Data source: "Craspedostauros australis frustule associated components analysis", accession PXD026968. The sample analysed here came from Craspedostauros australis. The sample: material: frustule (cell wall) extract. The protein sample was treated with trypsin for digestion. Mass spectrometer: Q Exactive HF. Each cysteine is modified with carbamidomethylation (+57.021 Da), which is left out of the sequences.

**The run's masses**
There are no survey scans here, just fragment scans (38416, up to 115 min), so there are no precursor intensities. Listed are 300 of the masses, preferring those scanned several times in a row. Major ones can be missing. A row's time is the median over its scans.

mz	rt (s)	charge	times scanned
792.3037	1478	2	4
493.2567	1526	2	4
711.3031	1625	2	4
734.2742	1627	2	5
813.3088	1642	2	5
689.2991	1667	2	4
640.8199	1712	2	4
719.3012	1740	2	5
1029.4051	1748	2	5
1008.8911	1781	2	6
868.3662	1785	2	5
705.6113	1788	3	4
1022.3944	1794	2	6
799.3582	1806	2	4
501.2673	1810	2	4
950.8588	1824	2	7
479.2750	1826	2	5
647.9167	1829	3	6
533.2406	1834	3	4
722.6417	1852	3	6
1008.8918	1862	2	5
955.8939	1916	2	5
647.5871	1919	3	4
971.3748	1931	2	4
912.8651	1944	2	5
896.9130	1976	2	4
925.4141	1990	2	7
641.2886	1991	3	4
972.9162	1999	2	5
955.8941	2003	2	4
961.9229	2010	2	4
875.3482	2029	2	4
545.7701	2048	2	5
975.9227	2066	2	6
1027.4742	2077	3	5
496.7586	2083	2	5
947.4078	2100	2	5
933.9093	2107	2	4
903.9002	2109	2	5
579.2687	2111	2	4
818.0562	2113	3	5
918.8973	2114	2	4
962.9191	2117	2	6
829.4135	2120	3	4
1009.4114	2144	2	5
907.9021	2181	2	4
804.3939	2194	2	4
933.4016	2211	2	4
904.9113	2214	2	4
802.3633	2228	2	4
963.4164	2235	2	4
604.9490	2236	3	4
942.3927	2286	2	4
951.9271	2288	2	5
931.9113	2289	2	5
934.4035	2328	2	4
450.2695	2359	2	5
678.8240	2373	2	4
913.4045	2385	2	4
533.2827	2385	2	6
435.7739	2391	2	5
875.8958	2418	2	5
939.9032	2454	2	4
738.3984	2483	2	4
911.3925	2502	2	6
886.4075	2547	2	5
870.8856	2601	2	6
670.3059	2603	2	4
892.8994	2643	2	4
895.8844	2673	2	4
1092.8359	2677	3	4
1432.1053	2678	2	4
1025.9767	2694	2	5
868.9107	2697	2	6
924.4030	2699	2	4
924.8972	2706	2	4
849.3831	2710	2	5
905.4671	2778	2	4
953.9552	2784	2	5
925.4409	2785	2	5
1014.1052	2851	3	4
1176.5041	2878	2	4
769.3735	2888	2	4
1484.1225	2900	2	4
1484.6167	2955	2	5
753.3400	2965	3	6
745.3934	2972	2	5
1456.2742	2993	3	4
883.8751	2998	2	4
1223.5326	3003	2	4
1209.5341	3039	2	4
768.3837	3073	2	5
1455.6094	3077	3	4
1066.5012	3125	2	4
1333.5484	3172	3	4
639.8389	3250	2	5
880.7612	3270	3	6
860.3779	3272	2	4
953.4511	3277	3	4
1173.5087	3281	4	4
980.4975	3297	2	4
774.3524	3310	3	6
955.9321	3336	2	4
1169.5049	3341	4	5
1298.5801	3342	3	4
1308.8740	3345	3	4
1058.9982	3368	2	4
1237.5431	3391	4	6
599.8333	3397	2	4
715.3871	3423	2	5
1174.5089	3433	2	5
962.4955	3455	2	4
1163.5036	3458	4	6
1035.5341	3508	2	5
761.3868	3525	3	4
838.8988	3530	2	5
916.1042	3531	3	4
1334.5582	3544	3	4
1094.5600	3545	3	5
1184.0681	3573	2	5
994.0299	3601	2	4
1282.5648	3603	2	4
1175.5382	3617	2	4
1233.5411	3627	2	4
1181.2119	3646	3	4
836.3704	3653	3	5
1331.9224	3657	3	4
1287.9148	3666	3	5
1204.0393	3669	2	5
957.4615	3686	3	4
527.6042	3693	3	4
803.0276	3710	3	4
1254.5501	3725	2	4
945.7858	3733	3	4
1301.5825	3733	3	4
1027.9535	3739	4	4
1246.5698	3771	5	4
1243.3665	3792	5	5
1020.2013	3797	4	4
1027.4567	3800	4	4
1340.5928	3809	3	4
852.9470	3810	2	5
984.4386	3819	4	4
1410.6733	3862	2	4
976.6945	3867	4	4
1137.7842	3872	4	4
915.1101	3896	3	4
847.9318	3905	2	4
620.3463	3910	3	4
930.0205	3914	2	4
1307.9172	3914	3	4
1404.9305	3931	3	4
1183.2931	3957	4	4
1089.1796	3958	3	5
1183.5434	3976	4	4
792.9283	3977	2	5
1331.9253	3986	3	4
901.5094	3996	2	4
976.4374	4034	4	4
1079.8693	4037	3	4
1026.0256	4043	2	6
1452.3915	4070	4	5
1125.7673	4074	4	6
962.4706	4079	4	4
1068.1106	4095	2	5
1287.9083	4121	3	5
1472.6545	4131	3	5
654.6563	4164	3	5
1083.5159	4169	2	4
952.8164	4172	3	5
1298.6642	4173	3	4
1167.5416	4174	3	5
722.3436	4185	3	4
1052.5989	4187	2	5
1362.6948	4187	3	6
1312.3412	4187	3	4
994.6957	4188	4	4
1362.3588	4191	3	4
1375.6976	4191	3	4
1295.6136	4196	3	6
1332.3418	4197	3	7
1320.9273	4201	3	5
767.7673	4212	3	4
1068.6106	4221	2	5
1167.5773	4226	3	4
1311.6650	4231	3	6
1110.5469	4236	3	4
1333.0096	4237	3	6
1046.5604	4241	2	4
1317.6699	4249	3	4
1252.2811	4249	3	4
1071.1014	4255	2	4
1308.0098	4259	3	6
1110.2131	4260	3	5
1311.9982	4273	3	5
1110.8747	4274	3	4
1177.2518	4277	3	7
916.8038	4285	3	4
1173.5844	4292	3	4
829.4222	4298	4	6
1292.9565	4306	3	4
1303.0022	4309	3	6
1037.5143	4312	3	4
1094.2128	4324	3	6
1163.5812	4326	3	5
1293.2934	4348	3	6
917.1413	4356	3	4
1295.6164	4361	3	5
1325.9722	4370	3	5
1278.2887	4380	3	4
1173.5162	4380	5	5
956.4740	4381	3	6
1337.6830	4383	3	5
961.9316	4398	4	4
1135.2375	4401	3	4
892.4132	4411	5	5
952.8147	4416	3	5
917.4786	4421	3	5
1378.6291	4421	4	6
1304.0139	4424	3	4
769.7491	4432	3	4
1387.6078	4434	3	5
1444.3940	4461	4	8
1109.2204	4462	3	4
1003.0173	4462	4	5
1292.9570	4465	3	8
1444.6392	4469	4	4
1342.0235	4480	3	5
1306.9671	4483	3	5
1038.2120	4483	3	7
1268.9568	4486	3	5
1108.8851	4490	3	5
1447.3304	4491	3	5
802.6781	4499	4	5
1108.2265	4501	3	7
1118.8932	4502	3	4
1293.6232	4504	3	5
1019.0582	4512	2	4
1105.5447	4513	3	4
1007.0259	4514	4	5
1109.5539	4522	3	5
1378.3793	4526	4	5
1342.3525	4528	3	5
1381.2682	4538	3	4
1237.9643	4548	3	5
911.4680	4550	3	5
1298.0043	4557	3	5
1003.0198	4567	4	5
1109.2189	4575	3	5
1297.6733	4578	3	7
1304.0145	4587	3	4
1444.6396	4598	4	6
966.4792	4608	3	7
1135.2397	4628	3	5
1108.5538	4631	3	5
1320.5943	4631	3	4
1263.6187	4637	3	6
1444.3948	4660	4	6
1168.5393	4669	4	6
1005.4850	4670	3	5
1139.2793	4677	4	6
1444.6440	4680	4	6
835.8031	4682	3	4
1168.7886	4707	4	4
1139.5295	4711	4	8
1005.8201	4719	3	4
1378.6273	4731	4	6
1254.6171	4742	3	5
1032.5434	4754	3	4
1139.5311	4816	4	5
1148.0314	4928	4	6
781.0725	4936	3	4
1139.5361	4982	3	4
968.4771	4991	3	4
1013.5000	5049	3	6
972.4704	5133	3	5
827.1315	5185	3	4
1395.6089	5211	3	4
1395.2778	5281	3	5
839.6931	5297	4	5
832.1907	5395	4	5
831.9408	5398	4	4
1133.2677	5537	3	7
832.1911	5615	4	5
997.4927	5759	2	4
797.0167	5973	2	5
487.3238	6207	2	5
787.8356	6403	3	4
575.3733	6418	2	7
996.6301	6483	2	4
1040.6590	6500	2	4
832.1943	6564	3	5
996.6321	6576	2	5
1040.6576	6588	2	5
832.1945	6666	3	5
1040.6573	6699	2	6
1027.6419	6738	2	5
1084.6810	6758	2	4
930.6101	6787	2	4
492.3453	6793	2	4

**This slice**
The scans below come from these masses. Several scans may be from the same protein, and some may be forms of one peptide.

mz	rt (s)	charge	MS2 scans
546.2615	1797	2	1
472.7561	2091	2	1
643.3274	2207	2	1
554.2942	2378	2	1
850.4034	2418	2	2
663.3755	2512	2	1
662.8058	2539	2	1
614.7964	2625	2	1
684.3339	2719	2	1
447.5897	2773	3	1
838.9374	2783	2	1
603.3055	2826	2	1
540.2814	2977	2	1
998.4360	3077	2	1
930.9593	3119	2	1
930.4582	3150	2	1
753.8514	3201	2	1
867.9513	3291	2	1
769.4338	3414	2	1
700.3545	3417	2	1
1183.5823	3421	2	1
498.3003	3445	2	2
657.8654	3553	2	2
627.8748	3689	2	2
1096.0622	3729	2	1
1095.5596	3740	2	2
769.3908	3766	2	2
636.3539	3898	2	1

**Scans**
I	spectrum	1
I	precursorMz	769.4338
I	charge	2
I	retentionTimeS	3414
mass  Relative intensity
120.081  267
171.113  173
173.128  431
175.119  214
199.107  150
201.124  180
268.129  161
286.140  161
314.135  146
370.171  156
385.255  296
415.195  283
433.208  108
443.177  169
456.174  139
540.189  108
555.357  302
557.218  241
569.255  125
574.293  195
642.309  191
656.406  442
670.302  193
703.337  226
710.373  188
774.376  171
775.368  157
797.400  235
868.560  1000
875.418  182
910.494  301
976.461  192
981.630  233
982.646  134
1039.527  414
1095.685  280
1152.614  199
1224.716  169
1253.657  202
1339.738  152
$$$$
Top candidate: TPDENIVLTGLPIR, probability 99%
Source protein: monogalactosyldiacylglycerol synthase (CAUS1442_LOCUS9146, A0A7R9ZP74)
Identified fragments: {"a(2)": 171.113, "y(1)": 175.119, "b(2)": 199.107, "a(3)": 286.140, "b(3)": 314.135, "y(3)": 385.255, "b(4)": 443.177, "internal-PDEN": 456.174, "b(5)-NH3": 540.189, "y(5)": 555.357, "b(5)": 557.218, "internal-PDENI": 569.255, "a(6)": 642.309, "y(6)": 656.406, "b(6)": 670.302, "y(8)": 868.560, "y(9)": 981.630, "y(10)": 1095.685, "y(11)": 1224.716, "y(12)": 1339.738}

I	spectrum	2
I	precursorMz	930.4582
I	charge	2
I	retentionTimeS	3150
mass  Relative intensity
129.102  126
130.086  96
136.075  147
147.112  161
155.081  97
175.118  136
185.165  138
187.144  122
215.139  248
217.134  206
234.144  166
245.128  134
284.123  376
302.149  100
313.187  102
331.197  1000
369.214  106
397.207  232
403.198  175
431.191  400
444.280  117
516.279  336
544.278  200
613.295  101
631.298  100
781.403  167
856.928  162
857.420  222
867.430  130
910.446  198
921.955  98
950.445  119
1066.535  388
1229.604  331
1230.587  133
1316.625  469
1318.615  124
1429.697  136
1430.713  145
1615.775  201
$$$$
Top candidate: FPGEISYGVEYSSLPSK, probability 99%
Source protein: Chlorophyll a-b binding protein, chloroplastic (CAUS1442_LOCUS7918, A0A7R9WWY3)
Identified fragments: {"y(1)-H2O": 129.102, "y(1)-NH3": 130.086, "immonium Y": 136.075, "y(1)": 147.112, "internal-PG": 155.081, "a(2)": 217.134, "y(2)": 234.144, "b(2)": 245.128, "internal-PGE": 284.123, "b(3)": 302.149, "y(3)-H2O": 313.187, "y(3)": 331.197, "internal-PGEI": 397.207, "a(4)": 403.198, "b(4)": 431.191, "y(4)": 444.280, "a(5)": 516.279, "b(5)": 544.278, "b(6)-H2O": 613.295, "b(6)": 631.298, "y(7)": 781.403, "y(16) 2+": 856.928, "y(8)": 910.446, "precursor-NH3 2+": 921.955, "b(9)": 950.445, "y(10)": 1066.535, "y(11)": 1229.604, "y(12)": 1316.625, "y(13)": 1429.697, "y(15)": 1615.775}

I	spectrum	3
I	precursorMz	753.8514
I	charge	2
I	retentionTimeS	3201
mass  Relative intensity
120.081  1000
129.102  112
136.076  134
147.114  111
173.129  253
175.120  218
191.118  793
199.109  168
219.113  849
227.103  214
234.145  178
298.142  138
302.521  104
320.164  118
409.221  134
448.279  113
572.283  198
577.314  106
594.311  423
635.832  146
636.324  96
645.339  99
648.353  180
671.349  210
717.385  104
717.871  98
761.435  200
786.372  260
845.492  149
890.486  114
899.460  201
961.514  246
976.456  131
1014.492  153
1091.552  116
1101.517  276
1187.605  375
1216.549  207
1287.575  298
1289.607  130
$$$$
Top candidate: FAADSDLDVYSFR with an M+1 precursor, probability 99%
Source protein: Thioredoxin domain-containing protein (CAUS1442_LOCUS2049, A0A7R9ZJV3)
Identified fragments: {"immonium F": 120.081, "immonium Y": 136.076, "y(1)": 175.120, "a(2)": 191.118, "b(2)": 219.113, "y(3)": 409.221, "y(4)": 572.283, "y(5)": 671.349, "y(6)": 786.372, "y(7)": 899.460, "y(8)": 1014.492, "y(9)": 1101.517, "y(10)": 1216.549, "y(11)": 1287.575}

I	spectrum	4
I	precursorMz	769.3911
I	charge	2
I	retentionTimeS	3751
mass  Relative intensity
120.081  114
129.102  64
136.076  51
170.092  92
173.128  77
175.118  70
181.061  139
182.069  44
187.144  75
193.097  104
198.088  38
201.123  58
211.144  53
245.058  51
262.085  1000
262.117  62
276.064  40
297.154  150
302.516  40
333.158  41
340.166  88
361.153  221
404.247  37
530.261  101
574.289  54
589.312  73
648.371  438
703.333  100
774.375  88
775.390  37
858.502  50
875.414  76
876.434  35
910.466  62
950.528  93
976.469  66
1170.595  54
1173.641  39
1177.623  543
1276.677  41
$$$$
Top candidate: NM(+15.99)VPGLFDPFGLSK, probability 90%
Source protein: Chlorophyll a-b binding protein, chloroplastic (CAUS1442_LOCUS7918, A0A7R9WWY3)
Identified fragments: {"immonium F": 120.081, "y(1)-H2O": 129.102, "internal-LS-CO": 173.128, "b(2)-CH4SO": 198.088, "internal-LS": 201.123, "b(2)-NH3": 245.058, "b(2)": 262.085, "b(3)-CH4SO": 297.154, "a(3)": 333.158, "b(3)": 361.153, "y(4)": 404.247, "internal-PGLFD": 530.261, "y(11) 2+": 589.312, "y(6)": 648.371, "y(8)": 910.466, "y(11)": 1177.623}

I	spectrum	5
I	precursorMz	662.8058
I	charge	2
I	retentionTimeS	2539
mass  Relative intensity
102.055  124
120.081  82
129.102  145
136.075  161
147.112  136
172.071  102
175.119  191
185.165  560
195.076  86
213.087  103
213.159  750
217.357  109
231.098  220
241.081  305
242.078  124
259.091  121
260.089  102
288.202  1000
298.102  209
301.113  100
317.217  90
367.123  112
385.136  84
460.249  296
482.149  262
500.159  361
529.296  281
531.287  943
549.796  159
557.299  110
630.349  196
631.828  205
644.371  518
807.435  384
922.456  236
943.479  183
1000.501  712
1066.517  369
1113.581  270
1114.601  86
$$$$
Top candidate: EEGSDYIAGDLR, probability 99%
Source protein: Chlorophyll a-b binding protein, chloroplastic (CAUS1442_LOCUS10057, A0A7R9ZPZ6)
Identified fragments: {"a(1)": 102.055, "immonium Y": 136.075, "y(1)": 175.119, "a(2)": 231.098, "b(2)-H2O": 241.081, "internal-GSD-H2O": 242.078, "b(2)": 259.091, "internal-GSD": 260.089, "y(2)": 288.202, "b(3)-H2O": 298.102, "b(4)-H2O": 385.136, "y(4)": 460.249, "b(5)-H2O": 500.159, "y(5)": 531.287, "y(6)": 644.371, "y(7)": 807.435, "y(8)": 922.456, "y(10)": 1066.517}

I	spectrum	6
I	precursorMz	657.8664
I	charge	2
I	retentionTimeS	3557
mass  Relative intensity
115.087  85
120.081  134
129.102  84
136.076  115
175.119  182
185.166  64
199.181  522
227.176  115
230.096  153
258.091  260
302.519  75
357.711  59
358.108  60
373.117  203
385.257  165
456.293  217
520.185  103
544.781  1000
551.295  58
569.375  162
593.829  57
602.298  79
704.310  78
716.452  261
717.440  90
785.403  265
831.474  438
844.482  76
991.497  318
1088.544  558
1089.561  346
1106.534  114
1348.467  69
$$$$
Top candidate: LIPCDFLAPIR, probability 99%
Source protein: Glucose-6-phosphate isomerase (CAUS1442_LOCUS5459, A0A7R9WRX9)
Identified fragments: {"immonium F": 120.081, "y(1)": 175.119, "a(2)": 199.181, "b(2)": 227.176, "internal-PC-CO": 230.096, "internal-PC": 258.091, "internal-PCD": 373.117, "y(3)": 385.257, "y(4)": 456.293, "internal-PCDF": 520.185, "y(9) 2+": 544.781, "y(5)": 569.375, "internal-PCDFLA": 704.310, "y(6)": 716.452, "y(7)": 831.474, "y(8)": 991.497, "y(9)": 1088.544}

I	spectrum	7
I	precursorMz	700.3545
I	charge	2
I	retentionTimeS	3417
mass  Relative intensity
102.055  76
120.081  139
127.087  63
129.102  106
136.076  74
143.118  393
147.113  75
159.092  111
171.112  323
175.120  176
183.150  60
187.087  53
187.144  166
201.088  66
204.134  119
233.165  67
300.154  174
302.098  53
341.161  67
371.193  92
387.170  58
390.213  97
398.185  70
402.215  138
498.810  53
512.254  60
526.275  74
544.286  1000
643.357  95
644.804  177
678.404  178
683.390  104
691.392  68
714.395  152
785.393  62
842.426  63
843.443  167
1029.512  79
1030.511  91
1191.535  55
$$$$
Top candidate: GLEAWEAVPGWGK, probability 99%
Source protein: Chlorophyll a-b binding protein, chloroplastic (CAUS1442_LOCUS7918, A0A7R9WWY3)
Identified fragments: {"immonium E": 102.055, "y(1)-H2O": 129.102, "a(2)": 143.118, "y(1)": 147.113, "immonium W": 159.092, "b(2)": 171.112, "internal-EA": 201.088, "y(2)": 204.134, "b(3)": 300.154, "internal-PGW": 341.161, "b(4)": 371.193, "y(3)": 390.213, "internal-PGWG": 398.185, "y(5)": 544.286, "y(6)": 643.357, "y(7)": 714.395, "y(8)": 843.443, "y(9)": 1029.512, "y(9) M+1": 1030.511}

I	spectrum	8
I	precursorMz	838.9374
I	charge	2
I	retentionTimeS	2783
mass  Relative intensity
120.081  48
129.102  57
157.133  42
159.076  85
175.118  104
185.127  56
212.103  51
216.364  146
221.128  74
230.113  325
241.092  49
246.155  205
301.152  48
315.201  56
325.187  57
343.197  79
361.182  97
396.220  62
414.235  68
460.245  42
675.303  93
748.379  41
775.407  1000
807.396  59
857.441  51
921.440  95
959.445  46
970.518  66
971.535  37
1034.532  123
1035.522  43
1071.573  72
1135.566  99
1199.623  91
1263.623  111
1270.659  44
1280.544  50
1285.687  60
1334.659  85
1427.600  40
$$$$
Top candidate: SAALAQTLNTM(+15.99)VVDAR, probability 99%
Source protein: PCI domain-containing protein (CAUS1442_LOCUS5769, A0A7R9ZKM9)
Identified fragments: {"internal-AL-CO": 157.133, "b(2)": 159.076, "y(1)": 175.118, "internal-AL": 185.127, "b(3)-H2O": 212.103, "b(3)": 230.113, "y(2)": 246.155, "internal-AQT": 301.152, "a(4)": 315.201, "b(4)-H2O": 325.187, "b(4)": 343.197, "y(3)": 361.182, "b(5)-H2O": 396.220, "b(5)": 414.235, "y(4)": 460.245, "y(7)": 807.396, "y(8)-CH4SO": 857.441, "y(8)": 921.440, "y(9)": 1034.532, "y(10)-CH4SO": 1071.573, "y(10)": 1135.566, "b(12)-H2O": 1199.623, "y(11)": 1263.623, "y(12)": 1334.659}

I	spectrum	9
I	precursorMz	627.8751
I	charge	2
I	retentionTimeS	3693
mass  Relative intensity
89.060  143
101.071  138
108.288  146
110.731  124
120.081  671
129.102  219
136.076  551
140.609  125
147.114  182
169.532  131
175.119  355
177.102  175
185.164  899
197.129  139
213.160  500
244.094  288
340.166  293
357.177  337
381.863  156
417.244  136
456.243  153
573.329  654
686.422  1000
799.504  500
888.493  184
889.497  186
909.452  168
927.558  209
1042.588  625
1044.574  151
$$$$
Top candidate: VLDQILGVLER, probability 99%
Source protein: Uncharacterized protein (CAUS1442_LOCUS5566, A0A7R9ZM79)
Identified fragments: {"immonium Q": 101.071, "y(1)": 175.119, "a(2)": 185.164, "b(2)": 213.160, "internal-DQ": 244.094, "internal-LDQ": 357.177, "y(3)": 417.244, "b(4)": 456.243, "y(5)": 573.329, "y(6)": 686.422, "y(7)": 799.504, "y(8)": 927.558, "y(9)": 1042.588}

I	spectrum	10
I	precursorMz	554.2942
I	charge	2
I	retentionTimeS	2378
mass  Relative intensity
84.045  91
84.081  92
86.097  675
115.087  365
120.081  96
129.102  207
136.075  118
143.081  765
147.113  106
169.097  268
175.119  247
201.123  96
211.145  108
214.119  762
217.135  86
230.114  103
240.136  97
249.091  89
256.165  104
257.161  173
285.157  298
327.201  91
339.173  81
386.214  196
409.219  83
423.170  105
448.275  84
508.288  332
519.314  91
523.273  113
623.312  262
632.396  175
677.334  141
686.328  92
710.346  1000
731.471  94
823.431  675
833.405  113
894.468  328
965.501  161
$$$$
Top candidate: AAAALSDVYAR, probability 99%
Source protein: UDP-glucose 6-dehydrogenase (CAUS1442_LOCUS13760, A0A7R9ZRQ9)
Identified fragments: {"immonium L/I": 86.097, "a(2)": 115.087, "immonium Y": 136.075, "b(2)": 143.081, "y(1)": 175.119, "internal-LS": 201.123, "b(3)": 214.119, "internal-AAL": 256.165, "a(4)": 257.161, "b(4)": 285.157, "internal-AAAL": 327.201, "y(3)": 409.219, "y(4)": 508.288, "y(5)": 623.312, "y(6)": 710.346, "y(7)": 823.431, "y(8)": 894.468, "y(9)": 965.501}

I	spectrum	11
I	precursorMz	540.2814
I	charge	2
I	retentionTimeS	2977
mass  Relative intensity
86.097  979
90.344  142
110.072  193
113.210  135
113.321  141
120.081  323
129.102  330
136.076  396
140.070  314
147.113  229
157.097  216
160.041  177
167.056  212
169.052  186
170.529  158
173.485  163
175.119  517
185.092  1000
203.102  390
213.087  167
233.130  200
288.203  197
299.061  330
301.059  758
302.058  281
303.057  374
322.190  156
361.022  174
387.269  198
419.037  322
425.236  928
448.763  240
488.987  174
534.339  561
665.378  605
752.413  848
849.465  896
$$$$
Top candidate: ETPSMFVLR, probability 99%
Source protein: UDP-glucose 6-dehydrogenase (CAUS1442_LOCUS13760, A0A7R9ZRQ9)
Identified fragments: {"immonium L/I": 86.097, "immonium F": 120.081, "internal-PS-CO": 157.097, "y(1)": 175.119, "internal-PS": 185.092, "a(2)": 203.102, "b(2)-H2O": 213.087, "y(2)": 288.203, "y(3)": 387.269, "y(7) 2+": 425.236, "y(4)": 534.339, "y(5)": 665.378, "y(6)": 752.413, "y(7)": 849.465}

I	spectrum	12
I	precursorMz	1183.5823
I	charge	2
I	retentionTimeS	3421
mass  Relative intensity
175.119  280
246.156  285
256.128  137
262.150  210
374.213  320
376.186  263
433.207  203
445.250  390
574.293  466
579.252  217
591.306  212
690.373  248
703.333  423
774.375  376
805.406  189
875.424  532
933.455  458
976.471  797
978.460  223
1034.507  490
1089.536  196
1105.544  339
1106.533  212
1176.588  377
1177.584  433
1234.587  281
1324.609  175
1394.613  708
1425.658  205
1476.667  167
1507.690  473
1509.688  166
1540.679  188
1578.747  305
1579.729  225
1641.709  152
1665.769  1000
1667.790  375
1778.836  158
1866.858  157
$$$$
Top candidate: VSSINSISALCEATGADVSEISR, probability 99%
Source protein: UDP-glucose 6-dehydrogenase (CAUS1442_LOCUS13760, A0A7R9ZRQ9)
Identified fragments: {"y(1)": 175.119, "b(3)-H2O": 256.128, "y(2)": 262.150, "y(5)": 591.306, "y(6)": 690.373, "y(7)": 805.406, "y(9)": 933.455, "y(10)": 1034.507, "y(11)": 1105.544, "y(12)": 1234.587, "y(13)": 1394.613, "y(14)": 1507.690, "y(15)": 1578.747, "y(16)": 1665.769, "y(17)": 1778.836}

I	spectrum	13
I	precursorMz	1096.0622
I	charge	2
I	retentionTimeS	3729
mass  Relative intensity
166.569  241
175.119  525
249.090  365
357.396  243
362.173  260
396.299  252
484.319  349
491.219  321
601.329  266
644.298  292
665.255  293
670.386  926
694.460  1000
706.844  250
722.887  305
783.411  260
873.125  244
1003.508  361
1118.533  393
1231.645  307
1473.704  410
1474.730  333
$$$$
Top candidate: TM(+15.99)LELLNQLDGFEPAQNIK with an M+1 precursor, probability 90%
Source protein: AAA+ ATPase domain-containing protein (CAUS1442_LOCUS14151, A0A7R9ZS44)
Identified fragments: {"b(2)": 249.090, "b(3)": 362.173, "b(4)": 491.219, "y(6)": 670.386, "y(9)": 1003.508, "y(10)": 1118.533, "y(11)": 1231.645, "y(13)": 1473.704}

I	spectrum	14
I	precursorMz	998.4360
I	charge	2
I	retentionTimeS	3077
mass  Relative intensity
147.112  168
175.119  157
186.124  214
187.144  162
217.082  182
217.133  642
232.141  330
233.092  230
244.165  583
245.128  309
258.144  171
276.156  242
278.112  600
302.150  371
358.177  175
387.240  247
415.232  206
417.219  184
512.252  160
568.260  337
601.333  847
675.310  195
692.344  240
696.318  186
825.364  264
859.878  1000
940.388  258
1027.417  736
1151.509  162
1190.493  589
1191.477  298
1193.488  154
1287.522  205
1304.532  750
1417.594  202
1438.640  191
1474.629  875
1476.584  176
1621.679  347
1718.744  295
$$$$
Top candidate: YNPFGLNYSDEQYEEK, probability 99%
Source protein: Chlorophyll a-b binding protein, chloroplastic (CAUS1442_LOCUS10057, A0A7R9ZPZ6)
Identified fragments: {"y(1)": 147.112, "internal-PF-CO": 217.133, "internal-PF": 245.128, "y(2)-H2O": 258.144, "y(2)": 276.156, "b(2)": 278.112, "internal-PFG": 302.150, "internal-PFGL": 415.232, "y(4)": 568.260, "b(6)-NH3": 675.310, "b(6)": 692.344, "y(5)": 696.318, "y(6)": 825.364, "y(14) 2+": 859.878, "y(7)": 940.388, "y(8)": 1027.417, "y(9)": 1190.493, "y(10)": 1304.532, "y(11)": 1417.594, "y(12)": 1474.629, "y(13)": 1621.679, "y(14)": 1718.744}

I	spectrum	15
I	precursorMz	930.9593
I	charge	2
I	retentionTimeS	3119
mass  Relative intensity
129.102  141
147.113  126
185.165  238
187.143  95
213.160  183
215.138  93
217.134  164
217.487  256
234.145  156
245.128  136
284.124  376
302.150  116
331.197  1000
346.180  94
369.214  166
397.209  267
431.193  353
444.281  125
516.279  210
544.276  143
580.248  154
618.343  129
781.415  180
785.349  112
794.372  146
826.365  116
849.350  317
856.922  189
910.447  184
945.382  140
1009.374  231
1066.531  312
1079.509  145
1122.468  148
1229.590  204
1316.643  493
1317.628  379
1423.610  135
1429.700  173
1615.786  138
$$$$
Top candidate: FPGEISYGVEYSSLPSK with an M+1 precursor, probability 99%
Source protein: Chlorophyll a-b binding protein, chloroplastic (CAUS1442_LOCUS7918, A0A7R9WWY3)
Identified fragments: {"y(1)-H2O": 129.102, "y(1)": 147.113, "a(2)": 217.134, "y(2)": 234.145, "b(2)": 245.128, "internal-PGE": 284.124, "b(3)": 302.150, "y(3)": 331.197, "internal-PGEI": 397.209, "b(4)": 431.193, "y(4)": 444.281, "a(5)": 516.279, "b(5)": 544.276, "y(6)": 618.343, "y(7)": 781.415, "b(7)": 794.372, "y(16) 2+": 856.922, "y(8)": 910.447, "y(10)": 1066.531, "b(10)": 1079.509, "y(11)": 1229.590, "y(12)": 1316.643, "y(15)": 1615.786}

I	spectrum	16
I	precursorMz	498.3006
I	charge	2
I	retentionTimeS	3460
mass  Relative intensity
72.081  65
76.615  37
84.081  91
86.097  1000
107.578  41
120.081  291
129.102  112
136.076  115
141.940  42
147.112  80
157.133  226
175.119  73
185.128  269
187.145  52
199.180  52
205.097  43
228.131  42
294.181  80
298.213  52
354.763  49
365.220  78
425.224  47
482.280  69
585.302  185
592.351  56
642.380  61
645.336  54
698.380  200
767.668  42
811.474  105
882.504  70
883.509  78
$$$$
Top candidate: IAILGYAFK, probability 99%
Source protein: UDP-glucose 6-dehydrogenase (CAUS1442_LOCUS13760, A0A7R9ZRQ9)
Identified fragments: {"immonium K-NH3": 84.081, "immonium L/I": 86.097, "immonium F": 120.081, "y(1)-H2O": 129.102, "immonium Y": 136.076, "y(1)": 147.112, "a(2)": 157.133, "b(2)": 185.128, "y(2)": 294.181, "b(3)": 298.213, "y(3)": 365.220, "y(5)": 585.302, "y(6)": 698.380, "y(7)": 811.474, "y(8)": 882.504, "y(8) M+1": 883.509}

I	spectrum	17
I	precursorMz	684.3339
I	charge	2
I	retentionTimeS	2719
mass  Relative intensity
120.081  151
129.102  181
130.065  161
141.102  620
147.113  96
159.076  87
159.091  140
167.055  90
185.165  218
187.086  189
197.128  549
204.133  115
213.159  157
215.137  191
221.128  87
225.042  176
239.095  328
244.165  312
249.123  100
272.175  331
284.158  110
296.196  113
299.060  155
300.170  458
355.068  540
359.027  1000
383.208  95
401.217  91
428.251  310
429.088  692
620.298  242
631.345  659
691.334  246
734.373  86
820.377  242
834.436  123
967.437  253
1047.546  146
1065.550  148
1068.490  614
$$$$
Top candidate: LWTFEASSNQGK, probability 99%
Source protein: Uncharacterized protein (CAUS1442_LOCUS2992, A0A7R9WQC1)
Identified fragments: {"immonium F": 120.081, "y(1)-H2O": 129.102, "y(1)": 147.113, "immonium W": 159.091, "y(2)": 204.133, "a(2)": 272.175, "b(2)": 300.170, "b(3)-H2O": 383.208, "b(3)": 401.217, "y(6)": 620.298, "y(7)": 691.334, "y(8)": 820.377, "y(9)": 967.437, "y(10)": 1068.490}

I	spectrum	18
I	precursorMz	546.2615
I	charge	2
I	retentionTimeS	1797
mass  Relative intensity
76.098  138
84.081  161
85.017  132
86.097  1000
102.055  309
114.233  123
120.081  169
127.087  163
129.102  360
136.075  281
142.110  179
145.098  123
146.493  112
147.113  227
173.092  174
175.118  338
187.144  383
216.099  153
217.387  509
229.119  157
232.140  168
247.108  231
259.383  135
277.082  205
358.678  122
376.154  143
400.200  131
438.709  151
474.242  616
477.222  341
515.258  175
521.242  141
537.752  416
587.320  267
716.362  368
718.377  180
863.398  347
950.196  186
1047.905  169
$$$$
Top candidate: LDM(+15.99)EINQGR, probability 99%
Source protein: Chlorophyll a-b binding protein, chloroplastic (CAUS1442_LOCUS7939, A0A7R9WW93)
Identified fragments: {"immonium L/I": 86.097, "immonium E": 102.055, "y(1)": 175.118, "b(2)": 229.119, "y(2)": 232.140, "b(3)": 376.154, "y(4)": 474.242, "precursor-NH3 2+": 537.752, "y(5)": 587.320, "y(6)": 716.362, "y(7)": 863.398}

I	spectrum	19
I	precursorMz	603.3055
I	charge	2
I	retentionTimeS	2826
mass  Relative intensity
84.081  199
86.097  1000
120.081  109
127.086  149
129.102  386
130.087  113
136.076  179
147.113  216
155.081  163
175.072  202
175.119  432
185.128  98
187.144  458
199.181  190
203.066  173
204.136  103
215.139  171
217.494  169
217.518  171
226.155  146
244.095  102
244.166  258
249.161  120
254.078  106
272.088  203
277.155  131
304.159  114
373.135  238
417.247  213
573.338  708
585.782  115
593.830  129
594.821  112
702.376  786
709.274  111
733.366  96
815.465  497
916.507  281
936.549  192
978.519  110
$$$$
Top candidate: DSSTLEGVLER, probability 99%
Source protein: Obg-like ATPase homolog (CAUS1442_LOCUS2359, A0A7R9ZJG5)
Identified fragments: {"immonium L/I": 86.097, "a(2)": 175.072, "y(1)": 175.119, "internal-TL-CO": 187.144, "b(2)": 203.066, "internal-TL": 215.139, "b(3)-H2O": 272.088, "y(2)": 304.159, "b(4)-H2O": 373.135, "y(3)": 417.247, "y(5)": 573.338, "y(6)": 702.376, "y(7)": 815.465, "y(8)": 916.507}

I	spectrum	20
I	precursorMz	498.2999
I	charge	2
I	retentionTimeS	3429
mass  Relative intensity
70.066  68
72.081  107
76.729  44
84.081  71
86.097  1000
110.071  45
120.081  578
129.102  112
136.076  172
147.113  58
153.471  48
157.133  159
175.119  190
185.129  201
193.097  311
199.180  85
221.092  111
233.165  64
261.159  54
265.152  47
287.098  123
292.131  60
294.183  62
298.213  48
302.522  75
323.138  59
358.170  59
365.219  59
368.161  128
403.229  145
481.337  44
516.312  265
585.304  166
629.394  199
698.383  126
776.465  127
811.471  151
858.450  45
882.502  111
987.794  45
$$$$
The same precursor as scan 16. The peaks in common include scan 16's b(3), y(1), y(2), y(3), y(5), y(6), y(7) and y(8).
Top candidate: IAILGYAFK, probability 99%
Source protein: UDP-glucose 6-dehydrogenase (CAUS1442_LOCUS13760, A0A7R9ZRQ9)
Identified fragments: {"immonium K-NH3": 84.081, "immonium L/I": 86.097, "immonium F": 120.081, "y(1)-H2O": 129.102, "immonium Y": 136.076, "y(1)": 147.113, "a(2)": 157.133, "b(2)": 185.129, "internal-GY-CO": 193.097, "internal-GY": 221.092, "internal-GYA": 292.131, "y(2)": 294.183, "b(3)": 298.213, "y(3)": 365.219, "y(5)": 585.304, "y(6)": 698.383, "y(7)": 811.471, "y(8)": 882.502}

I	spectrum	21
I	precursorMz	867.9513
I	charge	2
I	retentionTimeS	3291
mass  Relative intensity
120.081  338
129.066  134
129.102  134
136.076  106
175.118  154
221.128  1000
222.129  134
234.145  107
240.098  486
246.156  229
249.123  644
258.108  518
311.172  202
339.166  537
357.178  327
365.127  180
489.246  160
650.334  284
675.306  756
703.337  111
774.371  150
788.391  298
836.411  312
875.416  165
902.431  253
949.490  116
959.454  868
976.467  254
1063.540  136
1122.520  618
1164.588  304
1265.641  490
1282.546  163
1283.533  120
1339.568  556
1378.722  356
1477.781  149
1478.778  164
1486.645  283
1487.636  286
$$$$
Top candidate: EQVLTTNLWSSELSK, probability 99%
Source protein: UDP-glucose 6-dehydrogenase (CAUS1442_LOCUS13760, A0A7R9ZRQ9)
Identified fragments: {"y(1)-H2O": 129.102, "y(2)": 234.145, "b(2)-H2O": 240.098, "b(2)": 258.108, "b(3)-H2O": 339.166, "b(3)": 357.178, "y(6)": 650.334, "y(7)": 836.411, "y(8)": 949.490, "y(9)": 1063.540, "y(10)": 1164.588, "y(11)": 1265.641, "y(12)": 1378.722, "y(13)": 1477.781, "y(13) M+1": 1478.778}

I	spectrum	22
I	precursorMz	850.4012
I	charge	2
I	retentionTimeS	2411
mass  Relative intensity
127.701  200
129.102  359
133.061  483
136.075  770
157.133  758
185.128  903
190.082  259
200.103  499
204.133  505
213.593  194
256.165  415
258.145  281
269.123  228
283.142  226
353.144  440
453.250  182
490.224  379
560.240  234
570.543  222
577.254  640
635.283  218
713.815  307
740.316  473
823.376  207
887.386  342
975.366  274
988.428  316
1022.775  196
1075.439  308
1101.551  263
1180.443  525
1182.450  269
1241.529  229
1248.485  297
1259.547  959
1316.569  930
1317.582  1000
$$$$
Top candidate: ALAQGPSSTFYSGGGDGK, probability 99%
Source protein: Uncharacterized protein (CAUS1442_LOCUS2992, A0A7R9WQC1)
Identified fragments: {"y(1)-H2O": 129.102, "immonium Y": 136.075, "a(2)": 157.133, "b(2)": 185.128, "internal-AQ": 200.103, "y(2)": 204.133, "b(3)": 256.165, "y(6)": 490.224, "y(7)": 577.254, "y(15)-H2O 2+": 713.815, "y(8)": 740.316, "y(9)": 887.386, "y(10)": 988.428, "y(13)-H2O": 1241.529, "y(13)": 1259.547, "y(14)": 1316.569, "y(14) M+1": 1317.582}

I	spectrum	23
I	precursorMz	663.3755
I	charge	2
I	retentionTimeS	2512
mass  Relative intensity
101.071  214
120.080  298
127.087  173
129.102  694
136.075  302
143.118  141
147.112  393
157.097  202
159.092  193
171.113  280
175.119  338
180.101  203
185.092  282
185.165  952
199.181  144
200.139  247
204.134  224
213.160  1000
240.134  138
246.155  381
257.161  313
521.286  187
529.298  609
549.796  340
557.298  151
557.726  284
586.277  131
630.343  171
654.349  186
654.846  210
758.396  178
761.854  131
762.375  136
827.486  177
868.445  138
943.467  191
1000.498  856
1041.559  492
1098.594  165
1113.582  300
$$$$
Top candidate: VLIGGQQTPDGLK, probability 98%
Source protein: UDP-glucose 6-dehydrogenase (CAUS1442_LOCUS13760, A0A7R9ZRQ9)
Identified fragments: {"immonium Q": 101.071, "y(1)-H2O": 129.102, "internal-IG-CO": 143.118, "y(1)": 147.112, "internal-IG": 171.113, "a(2)": 185.165, "b(2)": 213.160, "y(5)": 529.298, "y(11) 2+": 557.298, "y(6)": 630.343, "y(7)": 758.396, "y(8)-H2O": 868.445, "y(9)": 943.467, "y(10)": 1000.498, "y(11)": 1113.582}

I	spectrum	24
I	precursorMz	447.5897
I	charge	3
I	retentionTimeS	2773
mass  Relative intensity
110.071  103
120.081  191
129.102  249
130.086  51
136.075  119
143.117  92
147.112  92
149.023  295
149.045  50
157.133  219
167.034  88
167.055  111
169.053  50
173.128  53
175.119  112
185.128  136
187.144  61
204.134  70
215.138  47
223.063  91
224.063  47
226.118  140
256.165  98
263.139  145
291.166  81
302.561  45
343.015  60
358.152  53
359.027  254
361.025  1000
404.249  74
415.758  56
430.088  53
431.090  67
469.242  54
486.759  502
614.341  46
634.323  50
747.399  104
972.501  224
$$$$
Top candidate: IAAIPQLSDKER, probability 99%
Source protein: Uncharacterized protein (CAUS1442_LOCUS3914, A0A7R9WQB8)
Identified fragments: {"a(2)": 157.133, "y(1)": 175.119, "b(2)": 185.128, "b(3)": 256.165, "y(8) 2+": 486.759, "y(11) 2+": 614.341, "y(6)": 747.399, "y(8)": 972.501}

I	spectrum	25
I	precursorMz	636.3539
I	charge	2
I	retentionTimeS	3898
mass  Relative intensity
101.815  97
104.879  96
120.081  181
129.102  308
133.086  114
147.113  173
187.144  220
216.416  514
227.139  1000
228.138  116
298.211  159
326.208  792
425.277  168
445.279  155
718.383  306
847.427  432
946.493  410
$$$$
Top candidate: (+42.01)-ALVVESWAQVK, probability 99%
Source protein: Globin domain-containing protein (CAUS1442_LOCUS1760, A0A7R9ZJP1)
Identified fragments: {"y(1)-H2O": 129.102, "y(1)": 147.113, "b(2)": 227.139, "a(3)": 298.211, "b(3)": 326.208, "b(4)": 425.277, "y(4)": 445.279, "y(6)": 718.383, "y(7)": 847.427, "y(8)": 946.493}

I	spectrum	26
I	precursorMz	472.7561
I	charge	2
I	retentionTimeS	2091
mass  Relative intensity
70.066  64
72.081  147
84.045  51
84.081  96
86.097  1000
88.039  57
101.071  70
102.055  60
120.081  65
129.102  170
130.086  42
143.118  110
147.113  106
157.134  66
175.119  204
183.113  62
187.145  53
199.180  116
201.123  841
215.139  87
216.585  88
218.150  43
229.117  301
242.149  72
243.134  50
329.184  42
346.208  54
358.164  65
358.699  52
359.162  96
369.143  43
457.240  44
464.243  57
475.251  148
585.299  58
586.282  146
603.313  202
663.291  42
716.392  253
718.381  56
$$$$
Top candidate: DLLQEQAK, probability 99%
Source protein: UDP-glucose 6-dehydrogenase (CAUS1442_LOCUS13760, A0A7R9ZRQ9)
Identified fragments: {"immonium E-H2O": 84.045, "immonium K-NH3": 84.081, "immonium L/I": 86.097, "a(1)": 88.039, "immonium Q": 101.071, "immonium E": 102.055, "y(1)-H2O": 129.102, "y(1)-NH3": 130.086, "y(1)": 147.113, "a(2)": 201.123, "y(2)": 218.150, "b(2)": 229.117, "internal-LQ": 242.149, "y(3)-NH3": 329.184, "y(3)": 346.208, "y(6) 2+": 358.699, "y(4)-H2O": 457.240, "precursor-NH3 2+": 464.243, "y(4)": 475.251, "y(5)-H2O": 585.299, "y(5)-NH3": 586.282, "y(5)": 603.313, "y(6)": 716.392}

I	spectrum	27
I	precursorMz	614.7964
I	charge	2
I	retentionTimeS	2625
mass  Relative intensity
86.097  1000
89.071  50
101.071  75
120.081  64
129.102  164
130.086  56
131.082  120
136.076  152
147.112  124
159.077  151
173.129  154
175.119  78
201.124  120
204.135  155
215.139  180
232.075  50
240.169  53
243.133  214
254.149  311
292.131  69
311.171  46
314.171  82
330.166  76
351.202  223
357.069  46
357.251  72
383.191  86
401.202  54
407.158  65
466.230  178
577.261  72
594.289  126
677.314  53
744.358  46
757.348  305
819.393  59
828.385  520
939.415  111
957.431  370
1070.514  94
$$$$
Top candidate: ASLEAYQDFGK, probability 99%
Source protein: Glutamine synthetase type III N-terminal domain-containing protein (CAUS1442_LOCUS2303, A0A7R9WPK4)
Identified fragments: {"immonium L/I": 86.097, "immonium Q": 101.071, "immonium F": 120.081, "y(1)-H2O": 129.102, "y(1)-NH3": 130.086, "a(2)": 131.082, "immonium Y": 136.076, "y(1)": 147.112, "b(2)": 159.077, "internal-SL-CO": 173.129, "internal-SL": 201.124, "y(2)": 204.135, "internal-LE-CO": 215.139, "internal-LE": 243.133, "b(3)-H2O": 254.149, "internal-YQ": 292.131, "internal-LEA": 314.171, "internal-SLE": 330.166, "y(3)": 351.202, "b(4)-H2O": 383.191, "b(4)": 401.202, "internal-YQD": 407.158, "y(4)": 466.230, "y(5)-NH3": 577.261, "y(5)": 594.289, "y(6)": 757.348, "y(7)": 828.385, "y(8)-H2O": 939.415, "y(8)": 957.431, "y(9)": 1070.514}

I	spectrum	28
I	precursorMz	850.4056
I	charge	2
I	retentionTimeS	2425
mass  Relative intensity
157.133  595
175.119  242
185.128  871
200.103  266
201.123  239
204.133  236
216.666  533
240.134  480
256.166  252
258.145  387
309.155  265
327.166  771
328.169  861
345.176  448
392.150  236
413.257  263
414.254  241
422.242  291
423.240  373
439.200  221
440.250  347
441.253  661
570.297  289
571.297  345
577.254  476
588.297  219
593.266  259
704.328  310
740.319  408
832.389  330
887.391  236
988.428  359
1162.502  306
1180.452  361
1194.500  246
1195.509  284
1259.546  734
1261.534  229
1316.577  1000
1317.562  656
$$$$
Same precursor as scan 22 and at about the same time. Recurring here: scan 22's b(3), y(2), y(7), y(8), y(9), y(10), y(13) and y(14).
Top candidate: ALAQGPSSTFYSGGGDGK, probability 90%
Source protein: Uncharacterized protein (CAUS1442_LOCUS2992, A0A7R9WQC1)
Identified fragments: {"a(2)": 157.133, "b(2)": 185.128, "internal-AQ": 200.103, "y(2)": 204.133, "b(3)": 256.166, "b(5)-H2O": 423.240, "b(5)": 441.253, "y(7)": 577.254, "y(8)": 740.319, "y(9)": 887.391, "y(10)": 988.428, "y(12)": 1162.502, "y(13)": 1259.546, "y(14)": 1316.577}

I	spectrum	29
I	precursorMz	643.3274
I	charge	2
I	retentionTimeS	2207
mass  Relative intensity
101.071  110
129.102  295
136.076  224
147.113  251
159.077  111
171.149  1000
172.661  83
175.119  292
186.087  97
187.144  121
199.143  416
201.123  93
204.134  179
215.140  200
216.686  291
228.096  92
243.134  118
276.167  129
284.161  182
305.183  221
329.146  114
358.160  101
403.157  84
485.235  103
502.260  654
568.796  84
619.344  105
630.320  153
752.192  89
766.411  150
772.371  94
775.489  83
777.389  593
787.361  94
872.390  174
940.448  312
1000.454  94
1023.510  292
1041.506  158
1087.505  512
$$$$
Top candidate: VVSSM(+15.99)FNTVTGK, probability 95%
Source protein: UDP-glucose 6-dehydrogenase (CAUS1442_LOCUS13760, A0A7R9ZRQ9)
Identified fragments: {"y(1)-H2O": 129.102, "y(1)": 147.113, "a(2)": 171.149, "b(2)": 199.143, "y(2)": 204.134, "y(3)": 305.183, "y(6)": 619.344, "y(7)": 766.411, "y(10)-CH4SO": 1023.510, "y(10)": 1087.505}

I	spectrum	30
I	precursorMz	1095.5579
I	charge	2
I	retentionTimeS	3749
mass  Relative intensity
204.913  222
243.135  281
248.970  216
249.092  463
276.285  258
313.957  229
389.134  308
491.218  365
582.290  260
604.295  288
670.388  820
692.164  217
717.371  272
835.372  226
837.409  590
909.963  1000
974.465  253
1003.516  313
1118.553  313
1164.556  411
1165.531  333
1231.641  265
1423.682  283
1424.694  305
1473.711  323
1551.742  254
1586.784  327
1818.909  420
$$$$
Top candidate: TM(+15.99)LELLNQLDGFEPAQNIK, probability 90%
Source protein: AAA+ ATPase domain-containing protein (CAUS1442_LOCUS14151, A0A7R9ZS44)
Identified fragments: {"b(2)": 249.092, "b(4)": 491.218, "b(5)": 604.295, "y(6)": 670.388, "b(6)": 717.371, "y(9)": 1003.516, "y(10)": 1118.553, "y(11)": 1231.641, "y(13)": 1473.711}

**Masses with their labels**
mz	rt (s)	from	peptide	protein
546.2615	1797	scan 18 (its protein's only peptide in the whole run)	LDM(+15.99)EINQGR	Chlorophyll a-b binding protein, chloroplastic (A0A7R9WW93) (rests on one peptide)
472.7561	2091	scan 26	DLLQEQAK	UDP-glucose 6-dehydrogenase (A0A7R9ZRQ9)
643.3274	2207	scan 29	VVSSM(+15.99)FNTVTGK	UDP-glucose 6-dehydrogenase (A0A7R9ZRQ9)
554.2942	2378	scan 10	AAAALSDVYAR	UDP-glucose 6-dehydrogenase (A0A7R9ZRQ9)
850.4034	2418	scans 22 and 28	ALAQGPSSTFYSGGGDGK	Uncharacterized protein (A0A7R9WQC1)
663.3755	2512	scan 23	VLIGGQQTPDGLK	UDP-glucose 6-dehydrogenase (A0A7R9ZRQ9)
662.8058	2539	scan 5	EEGSDYIAGDLR	Chlorophyll a-b binding protein, chloroplastic (A0A7R9ZPZ6)
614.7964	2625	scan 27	ASLEAYQDFGK	Glutamine synthetase type III N-terminal domain-containing protein (A0A7R9WPK4)
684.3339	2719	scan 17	LWTFEASSNQGK	Uncharacterized protein (A0A7R9WQC1)
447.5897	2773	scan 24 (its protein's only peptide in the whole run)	IAAIPQLSDKER	Uncharacterized protein (A0A7R9WQB8) (rests on one peptide)
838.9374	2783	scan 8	SAALAQTLNTM(+15.99)VVDAR	PCI domain-containing protein (A0A7R9ZKM9)
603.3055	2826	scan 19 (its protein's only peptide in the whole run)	DSSTLEGVLER	Obg-like ATPase homolog (A0A7R9ZJG5) (rests on one peptide)
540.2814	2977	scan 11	ETPSMFVLR	UDP-glucose 6-dehydrogenase (A0A7R9ZRQ9)
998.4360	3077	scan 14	YNPFGLNYSDEQYEEK	Chlorophyll a-b binding protein, chloroplastic (A0A7R9ZPZ6)
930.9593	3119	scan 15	FPGEISYGVEYSSLPSK with an M+1 precursor	Chlorophyll a-b binding protein, chloroplastic (A0A7R9WWY3)
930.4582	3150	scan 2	FPGEISYGVEYSSLPSK	Chlorophyll a-b binding protein, chloroplastic (A0A7R9WWY3)
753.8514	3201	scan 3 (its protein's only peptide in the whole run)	FAADSDLDVYSFR with an M+1 precursor	Thioredoxin domain-containing protein (A0A7R9ZJV3) (rests on one peptide)
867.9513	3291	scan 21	EQVLTTNLWSSELSK	UDP-glucose 6-dehydrogenase (A0A7R9ZRQ9)
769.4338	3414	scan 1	TPDENIVLTGLPIR	monogalactosyldiacylglycerol synthase (A0A7R9ZP74)
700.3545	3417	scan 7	GLEAWEAVPGWGK	Chlorophyll a-b binding protein, chloroplastic (A0A7R9WWY3)
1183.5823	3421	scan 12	VSSINSISALCEATGADVSEISR	UDP-glucose 6-dehydrogenase (A0A7R9ZRQ9)
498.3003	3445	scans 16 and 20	IAILGYAFK	UDP-glucose 6-dehydrogenase (A0A7R9ZRQ9)
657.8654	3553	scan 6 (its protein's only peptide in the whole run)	LIPCDFLAPIR	Glucose-6-phosphate isomerase (A0A7R9WRX9) (rests on one peptide)
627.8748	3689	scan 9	VLDQILGVLER	Uncharacterized protein (A0A7R9ZM79)
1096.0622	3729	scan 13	TM(+15.99)LELLNQLDGFEPAQNIK with an M+1 precursor	AAA+ ATPase domain-containing protein (A0A7R9ZS44)
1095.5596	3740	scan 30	TM(+15.99)LELLNQLDGFEPAQNIK	AAA+ ATPase domain-containing protein (A0A7R9ZS44)
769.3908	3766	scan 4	NM(+15.99)VPGLFDPFGLSK	Chlorophyll a-b binding protein, chloroplastic (A0A7R9WWY3)
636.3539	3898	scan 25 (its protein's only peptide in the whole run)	(+42.01)-ALVVESWAQVK	Globin domain-containing protein (A0A7R9ZJP1) (rests on one peptide)

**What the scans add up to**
- Scans 2, 4, 7 and 15: 3 peptides of Chlorophyll a-b binding protein, chloroplastic (CAUS1442_LOCUS7918, A0A7R9WWY3). These scans cover residues 18-47 and 81-94 of its 138 residues.
- Scans 5 and 14: 2 peptides of Chlorophyll a-b binding protein, chloroplastic (CAUS1442_LOCUS10057, A0A7R9ZPZ6). These scans cover residues 180-191 and 199-214 of its 268 residues.
- Scans 10, 11, 12, 16, 20, 21, 23, 26 and 29: 8 peptides of UDP-glucose 6-dehydrogenase (CAUS1442_LOCUS13760, A0A7R9ZRQ9). These scans cover residues 178-201, 206-220, 231-253, 318-329, 331-339 and 347-363 of its 478 residues.
- Scans 17, 22 and 28: 2 peptides of Uncharacterized protein (CAUS1442_LOCUS2992, A0A7R9WQC1). These scans cover residues 48-59 and 234-251 of its 263 residues.